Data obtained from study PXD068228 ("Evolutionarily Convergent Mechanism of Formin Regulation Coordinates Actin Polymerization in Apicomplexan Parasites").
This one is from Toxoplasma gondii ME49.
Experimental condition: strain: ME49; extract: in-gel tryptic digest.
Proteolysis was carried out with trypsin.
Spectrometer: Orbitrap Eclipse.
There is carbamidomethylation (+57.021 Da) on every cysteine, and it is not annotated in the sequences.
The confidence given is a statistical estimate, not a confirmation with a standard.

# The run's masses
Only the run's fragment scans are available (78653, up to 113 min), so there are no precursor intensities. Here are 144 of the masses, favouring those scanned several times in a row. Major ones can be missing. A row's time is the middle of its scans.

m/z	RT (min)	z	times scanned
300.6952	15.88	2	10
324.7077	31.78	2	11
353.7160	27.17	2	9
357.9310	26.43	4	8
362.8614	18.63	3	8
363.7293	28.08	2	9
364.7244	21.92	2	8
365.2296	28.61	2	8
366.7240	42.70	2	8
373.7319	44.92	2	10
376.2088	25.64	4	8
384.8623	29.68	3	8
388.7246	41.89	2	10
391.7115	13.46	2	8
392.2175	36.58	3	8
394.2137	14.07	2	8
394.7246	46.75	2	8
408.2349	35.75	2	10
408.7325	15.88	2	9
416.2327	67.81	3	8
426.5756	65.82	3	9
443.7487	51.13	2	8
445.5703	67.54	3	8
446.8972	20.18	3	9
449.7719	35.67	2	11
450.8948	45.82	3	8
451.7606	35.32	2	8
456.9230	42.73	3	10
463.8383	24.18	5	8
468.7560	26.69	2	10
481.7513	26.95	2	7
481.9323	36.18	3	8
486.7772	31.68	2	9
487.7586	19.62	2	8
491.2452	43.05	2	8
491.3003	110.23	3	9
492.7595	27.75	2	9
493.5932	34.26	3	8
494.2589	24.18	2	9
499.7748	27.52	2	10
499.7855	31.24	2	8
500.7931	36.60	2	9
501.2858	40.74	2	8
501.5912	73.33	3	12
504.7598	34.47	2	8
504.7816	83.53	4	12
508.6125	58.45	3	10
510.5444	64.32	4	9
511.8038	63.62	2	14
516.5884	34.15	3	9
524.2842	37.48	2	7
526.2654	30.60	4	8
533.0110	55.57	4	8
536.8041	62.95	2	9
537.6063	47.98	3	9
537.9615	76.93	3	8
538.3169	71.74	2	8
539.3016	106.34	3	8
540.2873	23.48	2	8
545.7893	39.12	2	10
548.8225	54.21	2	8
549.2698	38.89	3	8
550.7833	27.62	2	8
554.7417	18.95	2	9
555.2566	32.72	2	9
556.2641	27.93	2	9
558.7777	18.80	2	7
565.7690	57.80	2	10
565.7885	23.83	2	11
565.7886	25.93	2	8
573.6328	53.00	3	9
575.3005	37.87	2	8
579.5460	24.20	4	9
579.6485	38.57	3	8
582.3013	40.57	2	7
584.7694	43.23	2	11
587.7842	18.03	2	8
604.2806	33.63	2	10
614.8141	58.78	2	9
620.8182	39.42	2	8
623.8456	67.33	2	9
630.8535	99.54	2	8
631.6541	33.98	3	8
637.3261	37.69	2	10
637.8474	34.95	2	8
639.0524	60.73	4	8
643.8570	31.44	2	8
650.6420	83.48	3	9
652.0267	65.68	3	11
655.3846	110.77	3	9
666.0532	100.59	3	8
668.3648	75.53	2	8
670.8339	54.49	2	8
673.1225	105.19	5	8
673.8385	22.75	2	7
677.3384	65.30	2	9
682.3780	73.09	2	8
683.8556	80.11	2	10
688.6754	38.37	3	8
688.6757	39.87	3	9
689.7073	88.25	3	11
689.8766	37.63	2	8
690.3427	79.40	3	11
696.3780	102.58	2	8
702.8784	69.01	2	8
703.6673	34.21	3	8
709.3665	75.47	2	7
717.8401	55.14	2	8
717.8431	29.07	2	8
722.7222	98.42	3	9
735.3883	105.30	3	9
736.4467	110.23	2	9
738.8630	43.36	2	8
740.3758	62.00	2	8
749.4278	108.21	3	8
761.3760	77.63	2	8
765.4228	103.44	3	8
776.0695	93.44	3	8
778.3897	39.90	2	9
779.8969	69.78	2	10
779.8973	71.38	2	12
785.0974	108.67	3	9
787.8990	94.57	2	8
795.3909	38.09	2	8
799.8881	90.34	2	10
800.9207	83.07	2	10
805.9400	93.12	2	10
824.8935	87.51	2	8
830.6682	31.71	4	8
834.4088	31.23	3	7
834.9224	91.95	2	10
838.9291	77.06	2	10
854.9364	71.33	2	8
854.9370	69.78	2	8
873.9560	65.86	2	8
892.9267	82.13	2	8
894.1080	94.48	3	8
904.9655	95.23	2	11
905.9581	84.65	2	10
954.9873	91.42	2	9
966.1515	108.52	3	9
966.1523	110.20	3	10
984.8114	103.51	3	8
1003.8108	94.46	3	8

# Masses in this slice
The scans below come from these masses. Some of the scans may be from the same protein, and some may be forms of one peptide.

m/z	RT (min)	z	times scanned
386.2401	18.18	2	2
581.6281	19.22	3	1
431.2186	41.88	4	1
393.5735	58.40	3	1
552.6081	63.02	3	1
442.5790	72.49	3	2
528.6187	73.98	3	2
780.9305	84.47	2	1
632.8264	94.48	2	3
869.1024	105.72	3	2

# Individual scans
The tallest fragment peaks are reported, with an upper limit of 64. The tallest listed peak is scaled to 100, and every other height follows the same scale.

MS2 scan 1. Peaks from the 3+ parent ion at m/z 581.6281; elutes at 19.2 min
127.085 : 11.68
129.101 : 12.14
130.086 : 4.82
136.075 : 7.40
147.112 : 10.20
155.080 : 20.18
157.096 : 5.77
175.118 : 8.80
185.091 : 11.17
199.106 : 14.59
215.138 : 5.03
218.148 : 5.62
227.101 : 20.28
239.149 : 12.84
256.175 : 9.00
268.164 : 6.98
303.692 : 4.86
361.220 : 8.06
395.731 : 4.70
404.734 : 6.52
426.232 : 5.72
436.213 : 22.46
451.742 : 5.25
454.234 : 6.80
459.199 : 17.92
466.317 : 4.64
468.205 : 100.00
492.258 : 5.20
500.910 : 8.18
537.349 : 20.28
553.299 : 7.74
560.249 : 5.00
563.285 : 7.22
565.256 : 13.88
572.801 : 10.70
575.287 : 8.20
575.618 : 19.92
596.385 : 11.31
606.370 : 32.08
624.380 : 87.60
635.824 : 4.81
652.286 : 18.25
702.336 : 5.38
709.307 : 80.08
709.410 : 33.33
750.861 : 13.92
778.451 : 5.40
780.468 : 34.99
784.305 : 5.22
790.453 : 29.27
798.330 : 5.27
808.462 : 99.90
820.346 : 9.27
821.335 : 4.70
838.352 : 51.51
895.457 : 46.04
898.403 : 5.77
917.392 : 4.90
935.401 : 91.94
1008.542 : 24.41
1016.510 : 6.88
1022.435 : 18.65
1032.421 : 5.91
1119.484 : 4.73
Best match: VRPLASPSPEGSESSSR
Confidence: 99%
From: Oxysterol-binding protein (TGME49_264760, S8G7S8)
Annotated peaks: 157.096 = int SP-CO, 175.118 = y1, 185.091 = int SP, 199.106 = int PE-CO, 227.101 = int PE, 239.149 = b2-NH3, 256.175 = b2, 303.692 = b6-H2O++, 361.220 = b7++, 395.731 = b8-H2O++, 404.734 = b8++, 436.213 = y4, 459.199 = y9-H2O++, 468.205 = y9++, 537.349 = b5, 553.299 = int PLASPS, 560.249 = y11++, 565.256 = y5, 575.618 = prec-H2O+++, 596.385 = a6, 606.370 = b6-H2O, 624.380 = b6, 652.286 = y6, 709.307 = y7, 780.468 = a8, 790.453 = b8-H2O, 808.462 = b8, 820.346 = y8-H2O, 838.352 = y8, 917.392 = y9-H2O, 935.401 = y9, 1022.435 = y10, 1119.484 = y11

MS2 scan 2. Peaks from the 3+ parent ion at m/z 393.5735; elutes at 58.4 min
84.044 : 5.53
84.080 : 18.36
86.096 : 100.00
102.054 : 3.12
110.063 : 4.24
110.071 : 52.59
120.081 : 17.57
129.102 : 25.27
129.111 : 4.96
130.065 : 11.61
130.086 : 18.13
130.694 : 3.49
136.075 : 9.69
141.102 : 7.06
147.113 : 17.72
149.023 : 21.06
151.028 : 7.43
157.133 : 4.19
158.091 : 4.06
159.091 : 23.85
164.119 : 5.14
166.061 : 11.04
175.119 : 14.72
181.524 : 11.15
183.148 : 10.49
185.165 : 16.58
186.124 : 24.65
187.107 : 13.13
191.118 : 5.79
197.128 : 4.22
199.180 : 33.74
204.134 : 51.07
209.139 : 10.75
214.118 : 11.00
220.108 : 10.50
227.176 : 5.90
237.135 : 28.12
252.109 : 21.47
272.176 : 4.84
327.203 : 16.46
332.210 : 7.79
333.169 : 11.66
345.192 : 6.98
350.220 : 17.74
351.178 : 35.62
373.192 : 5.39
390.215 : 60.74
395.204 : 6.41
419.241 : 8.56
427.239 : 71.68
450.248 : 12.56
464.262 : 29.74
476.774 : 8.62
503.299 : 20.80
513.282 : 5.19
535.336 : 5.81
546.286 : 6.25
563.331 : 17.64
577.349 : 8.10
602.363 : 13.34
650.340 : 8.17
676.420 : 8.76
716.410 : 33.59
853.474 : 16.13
Best match: LLVHNVIWGK
Confidence: 99%
From: Oxysterol-binding protein (TGME49_264760, S8G7S8)
Annotated peaks: 84.080 = Imm-K-NH3, 86.096 = Imm-L/I, 110.071 = Imm-H, 129.102 = y1-H2O, 130.086 = y1-NH3, 147.113 = y1, 159.091 = Imm-W, 186.124 = y2-H2O, 187.107 = y2-NH3, 199.180 = a2, 204.134 = y2, 209.139 = int VH-CO, 214.118 = int NV, 227.176 = b2, 237.135 = int VH, 252.109 = int HN, 327.203 = int NVI, 350.220 = int LVH, 351.178 = int VHN, 373.192 = y3-NH3, 390.215 = y3, 427.239 = y7++, 450.248 = int VHNV, 464.262 = int LVHN, 476.774 = y8++, 503.299 = y4, 513.282 = int NVIW, 577.349 = b5, 602.363 = y5, 676.420 = b6, 716.410 = y6, 853.474 = y7

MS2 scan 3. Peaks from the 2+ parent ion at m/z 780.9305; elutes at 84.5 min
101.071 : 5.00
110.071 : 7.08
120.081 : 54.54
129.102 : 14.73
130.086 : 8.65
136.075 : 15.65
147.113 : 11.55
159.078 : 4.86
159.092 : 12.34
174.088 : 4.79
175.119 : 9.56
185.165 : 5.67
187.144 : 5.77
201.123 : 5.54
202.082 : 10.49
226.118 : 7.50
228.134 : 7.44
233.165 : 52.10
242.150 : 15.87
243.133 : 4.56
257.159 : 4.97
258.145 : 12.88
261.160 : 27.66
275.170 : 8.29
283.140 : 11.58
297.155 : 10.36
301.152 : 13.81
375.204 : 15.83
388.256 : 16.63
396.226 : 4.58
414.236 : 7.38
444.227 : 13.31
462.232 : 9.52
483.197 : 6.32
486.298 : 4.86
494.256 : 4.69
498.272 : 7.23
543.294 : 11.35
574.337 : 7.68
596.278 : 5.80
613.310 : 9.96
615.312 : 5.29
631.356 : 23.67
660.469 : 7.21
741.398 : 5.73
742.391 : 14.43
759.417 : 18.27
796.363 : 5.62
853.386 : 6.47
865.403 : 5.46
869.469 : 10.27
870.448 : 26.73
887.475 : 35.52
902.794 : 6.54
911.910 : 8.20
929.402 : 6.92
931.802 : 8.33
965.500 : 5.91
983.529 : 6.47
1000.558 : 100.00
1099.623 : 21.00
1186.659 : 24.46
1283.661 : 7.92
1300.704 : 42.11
Best match: FLNSVIQQGWLQK
Confidence: 99%
From: Oxysterol-binding protein (TGME49_264760, S8G7S8)
Annotated peaks: 101.071 = Imm-Q, 120.081 = Imm-F, 129.102 = y1-H2O, 130.086 = y1-NH3, 147.113 = y1, 159.092 = Imm-W, 174.088 = int NS-CO, 202.082 = int NS, 228.134 = int LN, 233.165 = a2, 242.150 = int IQ, 257.159 = y2-H2O, 258.145 = y2-NH3, 261.160 = b2, 275.170 = y2, 283.140 = int NSV-H2O, 301.152 = int NSV, 375.204 = b3, 388.256 = y3, 414.236 = int LNSV, 444.227 = b4-H2O, 462.232 = b4, 543.294 = b5-H2O, 574.337 = y4, 631.356 = y5, 742.391 = y6-NH3, 759.417 = y6, 870.448 = y7-NH3, 887.475 = y7, 983.529 = y8-NH3, 1000.558 = y8, 1099.623 = y9, 1186.659 = y10, 1300.704 = y11

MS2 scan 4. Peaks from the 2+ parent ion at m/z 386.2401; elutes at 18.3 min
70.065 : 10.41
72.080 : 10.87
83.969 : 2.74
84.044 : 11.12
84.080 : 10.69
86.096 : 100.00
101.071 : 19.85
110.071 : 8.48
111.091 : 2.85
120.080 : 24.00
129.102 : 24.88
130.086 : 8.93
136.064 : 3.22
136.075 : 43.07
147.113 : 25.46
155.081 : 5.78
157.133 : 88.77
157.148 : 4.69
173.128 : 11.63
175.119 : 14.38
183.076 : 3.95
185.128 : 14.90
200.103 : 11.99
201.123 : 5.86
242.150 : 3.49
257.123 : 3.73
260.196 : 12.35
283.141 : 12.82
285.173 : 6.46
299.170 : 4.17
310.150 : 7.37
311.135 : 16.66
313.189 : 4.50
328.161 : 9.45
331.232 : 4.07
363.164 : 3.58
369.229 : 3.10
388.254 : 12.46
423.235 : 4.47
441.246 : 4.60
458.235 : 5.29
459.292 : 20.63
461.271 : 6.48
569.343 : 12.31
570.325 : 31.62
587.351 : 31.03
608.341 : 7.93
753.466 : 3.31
Best match: ALQAGALK
Confidence: 99%
From: Oxysterol-binding protein (TGME49_264760, S8G7S8)
Annotated peaks: 84.044 = Imm-Q-NH3, 84.080 = Imm-K-NH3, 86.096 = Imm-L/I, 101.071 = Imm-Q, 129.102 = y1-H2O, 130.086 = y1-NH3, 147.113 = y1, 157.133 = a2, 185.128 = b2, 200.103 = int QA, 242.150 = int LQ, 257.123 = int QAG, 260.196 = y2, 313.189 = b3, 328.161 = int QAGA, 331.232 = y3, 388.254 = y4, 423.235 = b5-H2O, 441.246 = b5, 459.292 = y5, 570.325 = y6-NH3, 587.351 = y6, 608.341 = b7-NH3

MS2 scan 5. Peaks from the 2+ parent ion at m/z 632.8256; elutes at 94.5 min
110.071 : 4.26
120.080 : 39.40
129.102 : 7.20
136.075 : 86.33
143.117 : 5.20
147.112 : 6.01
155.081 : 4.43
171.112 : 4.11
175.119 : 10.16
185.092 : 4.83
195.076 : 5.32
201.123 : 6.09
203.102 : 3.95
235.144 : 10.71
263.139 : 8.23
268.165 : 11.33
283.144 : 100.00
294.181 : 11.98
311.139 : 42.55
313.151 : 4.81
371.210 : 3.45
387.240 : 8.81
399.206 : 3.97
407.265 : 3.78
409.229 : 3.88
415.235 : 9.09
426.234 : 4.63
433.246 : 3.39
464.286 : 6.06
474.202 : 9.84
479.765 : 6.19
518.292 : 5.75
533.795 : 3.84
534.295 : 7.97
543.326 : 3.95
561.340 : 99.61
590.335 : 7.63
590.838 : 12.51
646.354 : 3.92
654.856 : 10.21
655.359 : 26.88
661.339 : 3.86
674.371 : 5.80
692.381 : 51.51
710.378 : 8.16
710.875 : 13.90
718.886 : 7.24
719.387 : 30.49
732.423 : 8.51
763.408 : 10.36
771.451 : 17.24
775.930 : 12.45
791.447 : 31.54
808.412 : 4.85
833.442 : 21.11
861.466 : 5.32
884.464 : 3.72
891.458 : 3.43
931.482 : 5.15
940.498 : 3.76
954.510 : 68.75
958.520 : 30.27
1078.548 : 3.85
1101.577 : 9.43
Best match: YFYVMPGLFK
Confidence: 99%
From: Oxysterol-binding protein (TGME49_264760, S8G7S8)
Annotated peaks: 120.080 = Imm-F, 129.102 = y1-H2O, 136.075 = Imm-Y, 143.117 = int GL-CO, 147.112 = y1, 155.081 = int PG, 171.112 = int GL, 235.144 = int YV-CO, 263.139 = int YV, 268.165 = int PGL, 283.144 = a2, 294.181 = y2, 311.139 = b2, 399.206 = int MPGL, 407.265 = y3, 415.235 = int PGLF, 464.286 = y4, 474.202 = b3, 561.340 = y5, 692.381 = y6, 791.447 = y7, 954.510 = y8, 1101.577 = y9

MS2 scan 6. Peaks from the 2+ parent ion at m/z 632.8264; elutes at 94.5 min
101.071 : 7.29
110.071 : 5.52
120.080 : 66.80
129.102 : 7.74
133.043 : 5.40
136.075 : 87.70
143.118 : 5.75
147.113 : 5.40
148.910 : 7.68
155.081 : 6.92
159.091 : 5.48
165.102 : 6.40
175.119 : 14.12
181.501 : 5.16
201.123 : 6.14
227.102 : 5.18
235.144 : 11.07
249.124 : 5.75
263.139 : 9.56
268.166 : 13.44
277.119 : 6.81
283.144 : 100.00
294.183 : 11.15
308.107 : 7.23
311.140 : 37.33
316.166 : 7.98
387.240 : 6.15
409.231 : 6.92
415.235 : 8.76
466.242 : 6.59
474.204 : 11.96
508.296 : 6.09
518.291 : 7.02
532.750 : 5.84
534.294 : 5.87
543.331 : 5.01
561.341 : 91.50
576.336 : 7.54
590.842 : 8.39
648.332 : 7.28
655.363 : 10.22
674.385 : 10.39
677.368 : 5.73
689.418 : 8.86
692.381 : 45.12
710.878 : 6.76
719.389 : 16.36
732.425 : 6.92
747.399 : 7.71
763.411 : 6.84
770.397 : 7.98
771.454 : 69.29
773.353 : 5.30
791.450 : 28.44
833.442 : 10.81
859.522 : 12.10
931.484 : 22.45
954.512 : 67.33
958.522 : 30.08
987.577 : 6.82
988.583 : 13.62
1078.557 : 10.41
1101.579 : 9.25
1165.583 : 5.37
The same precursor as scan 5 and at about the same time. The peaks in common include that scan's b3, y1, y2, y5, y6, y7, y8 and y9.
Best match: YFYVMPGLFK
Confidence: 99%
From: Oxysterol-binding protein (TGME49_264760, S8G7S8)
Annotated peaks: 120.080 = Imm-F, 129.102 = y1-H2O, 136.075 = Imm-Y, 147.113 = y1, 155.081 = int PG, 235.144 = int YV-CO, 263.139 = int YV, 268.166 = int PGL, 283.144 = a2, 294.183 = y2, 311.140 = b2, 415.235 = int PGLF, 474.204 = b3, 561.341 = y5, 692.381 = y6, 791.450 = y7, 954.512 = y8, 1101.579 = y9

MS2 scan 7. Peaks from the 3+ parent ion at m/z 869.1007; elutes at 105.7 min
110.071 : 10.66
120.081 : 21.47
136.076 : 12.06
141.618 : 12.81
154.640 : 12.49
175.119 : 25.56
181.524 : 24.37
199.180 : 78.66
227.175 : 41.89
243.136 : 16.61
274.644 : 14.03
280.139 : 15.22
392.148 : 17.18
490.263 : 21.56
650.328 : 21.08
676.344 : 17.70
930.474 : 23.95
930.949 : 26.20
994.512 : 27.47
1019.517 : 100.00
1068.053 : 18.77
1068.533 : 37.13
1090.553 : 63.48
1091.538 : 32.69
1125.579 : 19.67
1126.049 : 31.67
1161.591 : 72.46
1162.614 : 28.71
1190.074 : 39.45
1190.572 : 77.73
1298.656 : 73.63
Best match: LLEDFQYADLVHAAPVFADTVDR
Confidence: 90%
From: Oxysterol-binding protein (TGME49_264760, S8G7S8)
Annotated peaks: 110.071 = Imm-H, 120.081 = Imm-F, 136.076 = Imm-Y, 175.119 = y1, 199.180 = a2, 227.175 = b2, 243.136 = int LE, 280.139 = int HAA, 392.148 = int EDF, 490.263 = y4, 930.474 = y17++, 994.512 = y18++, 1019.517 = y9, 1090.553 = y10, 1161.591 = y11, 1190.074 = y21++, 1190.572 = b10-H2O, 1298.656 = y12

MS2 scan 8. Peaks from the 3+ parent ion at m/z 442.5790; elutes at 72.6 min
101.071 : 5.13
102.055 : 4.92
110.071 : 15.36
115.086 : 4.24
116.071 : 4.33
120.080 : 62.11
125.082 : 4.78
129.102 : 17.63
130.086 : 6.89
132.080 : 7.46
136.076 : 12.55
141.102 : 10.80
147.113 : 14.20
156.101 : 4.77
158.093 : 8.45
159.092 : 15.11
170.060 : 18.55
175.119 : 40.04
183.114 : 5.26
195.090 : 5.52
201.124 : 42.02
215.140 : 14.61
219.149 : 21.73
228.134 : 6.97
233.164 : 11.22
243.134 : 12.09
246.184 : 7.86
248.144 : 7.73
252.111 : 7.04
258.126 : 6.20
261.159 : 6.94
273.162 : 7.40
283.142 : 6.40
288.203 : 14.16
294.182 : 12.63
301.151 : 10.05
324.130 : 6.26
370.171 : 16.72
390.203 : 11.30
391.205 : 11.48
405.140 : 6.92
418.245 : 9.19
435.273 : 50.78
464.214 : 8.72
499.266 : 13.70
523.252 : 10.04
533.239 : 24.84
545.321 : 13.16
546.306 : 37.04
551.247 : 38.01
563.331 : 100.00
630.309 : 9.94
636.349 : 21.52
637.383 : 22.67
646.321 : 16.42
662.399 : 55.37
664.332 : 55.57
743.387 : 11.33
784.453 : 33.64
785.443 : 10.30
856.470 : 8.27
Best match: KGDYSIVQFLR
Confidence: 99%
From: Oxysterol-binding protein (TGME49_264760, S8G7S8)
Annotated peaks: 101.071 = Imm-Q, 120.080 = Imm-F, 136.076 = Imm-Y, 158.093 = y1-NH3, 175.119 = y1, 183.114 = int SI-H2O, 201.124 = int SI, 228.134 = int VQ, 233.164 = int FL-CO, 261.159 = int FL, 283.142 = b3-H2O, 288.203 = y2, 301.151 = b3, 418.245 = y3-NH3, 435.273 = y3, 464.214 = b4, 523.252 = a5, 533.239 = b5-H2O, 545.321 = y4-H2O, 546.306 = y4-NH3, 551.247 = b5, 563.331 = y4, 646.321 = b6-H2O, 662.399 = y5, 664.332 = b6

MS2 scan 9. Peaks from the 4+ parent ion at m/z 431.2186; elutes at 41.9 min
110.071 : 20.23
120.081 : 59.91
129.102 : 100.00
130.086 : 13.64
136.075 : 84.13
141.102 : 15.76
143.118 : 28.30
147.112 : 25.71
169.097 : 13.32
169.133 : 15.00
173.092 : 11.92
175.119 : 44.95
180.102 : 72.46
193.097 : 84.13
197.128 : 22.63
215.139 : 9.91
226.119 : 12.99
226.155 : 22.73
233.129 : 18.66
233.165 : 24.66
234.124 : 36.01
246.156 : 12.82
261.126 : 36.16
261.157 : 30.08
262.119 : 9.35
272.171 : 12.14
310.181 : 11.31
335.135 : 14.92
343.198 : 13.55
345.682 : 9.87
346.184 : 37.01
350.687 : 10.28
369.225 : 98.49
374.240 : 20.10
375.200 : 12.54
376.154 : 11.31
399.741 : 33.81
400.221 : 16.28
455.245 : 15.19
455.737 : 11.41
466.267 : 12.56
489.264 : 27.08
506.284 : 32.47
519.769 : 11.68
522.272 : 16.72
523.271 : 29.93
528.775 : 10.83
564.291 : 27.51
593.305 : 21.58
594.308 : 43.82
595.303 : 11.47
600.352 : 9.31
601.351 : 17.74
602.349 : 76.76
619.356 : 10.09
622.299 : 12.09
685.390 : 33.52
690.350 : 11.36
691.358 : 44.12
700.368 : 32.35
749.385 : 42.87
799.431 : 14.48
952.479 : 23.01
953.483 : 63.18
Best match: GYNFIAEQVGHHPPR
Confidence: 99%
From: Oxysterol-binding protein (TGME49_264760, S8G7S8)
Annotated peaks: 110.071 = Imm-H, 120.081 = Imm-F, 136.075 = Imm-Y, 175.119 = y1, 193.097 = a2, 234.124 = y6+++, 272.171 = y2, 335.135 = b3, 350.687 = y6++, 369.225 = y3, 400.221 = y7++, 455.737 = y8-NH3++, 489.264 = y4-NH3, 506.284 = y4, 519.769 = y9-H2O++, 528.775 = y9++, 564.291 = y10++, 700.368 = y6, 799.431 = y7

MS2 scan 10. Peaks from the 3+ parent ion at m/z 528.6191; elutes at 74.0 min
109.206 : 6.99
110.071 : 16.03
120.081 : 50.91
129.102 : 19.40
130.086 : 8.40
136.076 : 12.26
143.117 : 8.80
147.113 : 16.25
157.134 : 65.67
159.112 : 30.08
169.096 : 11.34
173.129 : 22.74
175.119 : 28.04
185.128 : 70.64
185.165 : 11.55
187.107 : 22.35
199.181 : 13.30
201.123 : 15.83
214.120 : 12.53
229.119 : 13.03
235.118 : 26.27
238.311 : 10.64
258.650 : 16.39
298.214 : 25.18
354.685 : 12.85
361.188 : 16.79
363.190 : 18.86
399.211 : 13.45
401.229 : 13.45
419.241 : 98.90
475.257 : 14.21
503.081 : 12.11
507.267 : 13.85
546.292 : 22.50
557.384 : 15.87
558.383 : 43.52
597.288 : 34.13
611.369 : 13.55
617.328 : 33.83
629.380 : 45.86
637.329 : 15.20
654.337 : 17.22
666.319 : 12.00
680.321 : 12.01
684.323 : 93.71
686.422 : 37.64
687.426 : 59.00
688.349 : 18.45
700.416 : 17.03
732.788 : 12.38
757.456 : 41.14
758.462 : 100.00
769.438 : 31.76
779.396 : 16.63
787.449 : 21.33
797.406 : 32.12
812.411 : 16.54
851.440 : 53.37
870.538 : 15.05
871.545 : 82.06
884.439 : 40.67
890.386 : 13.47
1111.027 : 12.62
Best match: HPALPLASLSSFSEK
Confidence: 99%
From: Oxysterol-binding protein (TGME49_264760, S8G7S8)
Annotated peaks: 110.071 = Imm-H, 120.081 = Imm-F, 129.102 = y1-H2O, 130.086 = y1-NH3, 147.113 = y1, 235.118 = b2, 258.650 = b5++, 363.190 = y3, 399.211 = y7++, 401.229 = b4-H2O, 419.241 = b4, 597.288 = y5, 611.369 = b6-H2O, 629.380 = b6, 666.319 = y6-H2O, 684.323 = y6, 700.416 = b7, 769.438 = b8-H2O, 779.396 = y7-H2O, 787.449 = b8, 797.406 = y7, 884.439 = y8

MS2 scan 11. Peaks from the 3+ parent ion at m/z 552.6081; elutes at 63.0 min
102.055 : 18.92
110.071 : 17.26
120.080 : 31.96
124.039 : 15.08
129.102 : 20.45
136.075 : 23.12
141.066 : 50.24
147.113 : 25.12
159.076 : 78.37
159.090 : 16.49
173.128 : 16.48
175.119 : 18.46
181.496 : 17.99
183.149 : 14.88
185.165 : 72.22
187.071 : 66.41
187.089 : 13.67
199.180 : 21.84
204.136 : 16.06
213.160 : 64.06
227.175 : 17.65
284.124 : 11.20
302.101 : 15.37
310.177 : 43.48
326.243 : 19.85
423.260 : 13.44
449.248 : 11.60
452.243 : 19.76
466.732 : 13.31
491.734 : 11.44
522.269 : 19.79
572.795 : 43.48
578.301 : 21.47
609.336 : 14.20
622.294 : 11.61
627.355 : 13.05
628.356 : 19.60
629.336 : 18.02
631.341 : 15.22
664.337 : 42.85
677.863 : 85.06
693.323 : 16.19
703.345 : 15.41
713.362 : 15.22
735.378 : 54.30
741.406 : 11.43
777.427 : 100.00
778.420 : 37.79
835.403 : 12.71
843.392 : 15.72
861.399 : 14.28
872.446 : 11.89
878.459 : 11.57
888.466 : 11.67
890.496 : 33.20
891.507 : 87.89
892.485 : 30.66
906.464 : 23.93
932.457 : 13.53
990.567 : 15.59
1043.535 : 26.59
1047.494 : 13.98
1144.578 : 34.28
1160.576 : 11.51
Best match: GEDPITHEPAWIYK
Confidence: 99%
From: Oxysterol-binding protein (TGME49_264760, S8G7S8)
Annotated peaks: 102.055 = Imm-E, 110.071 = Imm-H, 129.102 = y1-H2O, 136.075 = Imm-Y, 147.113 = y1, 159.076 = a2, 159.090 = Imm-W, 187.071 = b2, 302.101 = b3, 310.177 = y2, 423.260 = y3, 449.248 = int PITH, 452.243 = y11+++, 522.269 = y8++, 572.795 = y9++, 609.336 = y4, 629.336 = y10++, 677.863 = y11++, 735.378 = y12++, 777.427 = y6, 888.466 = y7-H2O, 906.464 = y7, 1043.535 = y8, 1047.494 = b10, 1144.578 = y9

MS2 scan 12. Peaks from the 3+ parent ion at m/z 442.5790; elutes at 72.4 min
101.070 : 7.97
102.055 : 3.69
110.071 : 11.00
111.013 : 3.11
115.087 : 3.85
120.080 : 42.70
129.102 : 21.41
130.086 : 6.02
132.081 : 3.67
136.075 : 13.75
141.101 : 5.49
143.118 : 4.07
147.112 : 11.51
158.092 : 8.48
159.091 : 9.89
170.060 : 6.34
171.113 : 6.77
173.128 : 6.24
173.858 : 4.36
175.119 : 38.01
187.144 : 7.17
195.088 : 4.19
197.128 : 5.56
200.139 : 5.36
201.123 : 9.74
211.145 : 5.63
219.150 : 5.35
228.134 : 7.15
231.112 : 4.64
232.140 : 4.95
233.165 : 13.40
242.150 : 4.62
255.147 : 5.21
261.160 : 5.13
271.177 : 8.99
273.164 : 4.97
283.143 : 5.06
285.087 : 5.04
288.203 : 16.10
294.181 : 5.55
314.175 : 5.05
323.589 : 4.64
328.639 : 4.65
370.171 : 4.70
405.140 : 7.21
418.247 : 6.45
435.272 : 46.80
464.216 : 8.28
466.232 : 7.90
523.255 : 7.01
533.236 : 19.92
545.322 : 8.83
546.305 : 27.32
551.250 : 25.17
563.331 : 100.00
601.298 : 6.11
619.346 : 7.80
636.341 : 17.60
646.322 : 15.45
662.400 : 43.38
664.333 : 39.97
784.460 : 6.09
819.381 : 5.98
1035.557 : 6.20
Same precursor as scan 8 and at about the same time. The peaks in common include that scan's b4, b5, b6, y1, y2, y3, y4 and y5.
Best match: KGDYSIVQFLR
Confidence: 99%
From: Oxysterol-binding protein (TGME49_264760, S8G7S8)
Annotated peaks: 101.070 = Imm-Q, 120.080 = Imm-F, 136.075 = Imm-Y, 158.092 = y1-NH3, 173.128 = int SI-CO, 175.119 = y1, 200.139 = int VQ-CO, 201.123 = int SI, 228.134 = int VQ, 233.165 = int FL-CO, 261.160 = int FL, 271.177 = y2-NH3, 283.143 = b3-H2O, 288.203 = y2, 418.247 = y3-NH3, 435.272 = y3, 464.216 = b4, 523.255 = a5, 533.236 = b5-H2O, 545.322 = y4-H2O, 546.305 = y4-NH3, 551.250 = b5, 563.331 = y4, 636.341 = a6, 646.322 = b6-H2O, 662.400 = y5, 664.333 = b6

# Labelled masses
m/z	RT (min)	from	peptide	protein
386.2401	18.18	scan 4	ALQAGALK	Oxysterol-binding protein (S8G7S8)
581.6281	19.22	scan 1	VRPLASPSPEGSESSSR	Oxysterol-binding protein (S8G7S8)
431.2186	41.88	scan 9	GYNFIAEQVGHHPPR	Oxysterol-binding protein (S8G7S8)
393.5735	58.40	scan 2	LLVHNVIWGK	Oxysterol-binding protein (S8G7S8)
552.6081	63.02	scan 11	GEDPITHEPAWIYK	Oxysterol-binding protein (S8G7S8)
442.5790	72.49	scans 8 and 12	KGDYSIVQFLR	Oxysterol-binding protein (S8G7S8)
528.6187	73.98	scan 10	HPALPLASLSSFSEK	Oxysterol-binding protein (S8G7S8)
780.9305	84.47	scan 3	FLNSVIQQGWLQK	Oxysterol-binding protein (S8G7S8)
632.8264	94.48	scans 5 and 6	YFYVMPGLFK	Oxysterol-binding protein (S8G7S8)
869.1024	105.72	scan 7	LLEDFQYADLVHAAPVFADTVDR	Oxysterol-binding protein (S8G7S8)

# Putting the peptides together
- Scans 1, 2, 3, 4, 5, 6, 7, 8, 9, 10, 11 and 12: 10 peptides of Oxysterol-binding protein (TGME49_264760, S8G7S8). These scans cover residues 12-28, 286-298, 310-319, 389-403, 628-635, 919-941, 978-992, 1045-1054, 1070-1080 and 1270-1283 of its 1302 residues.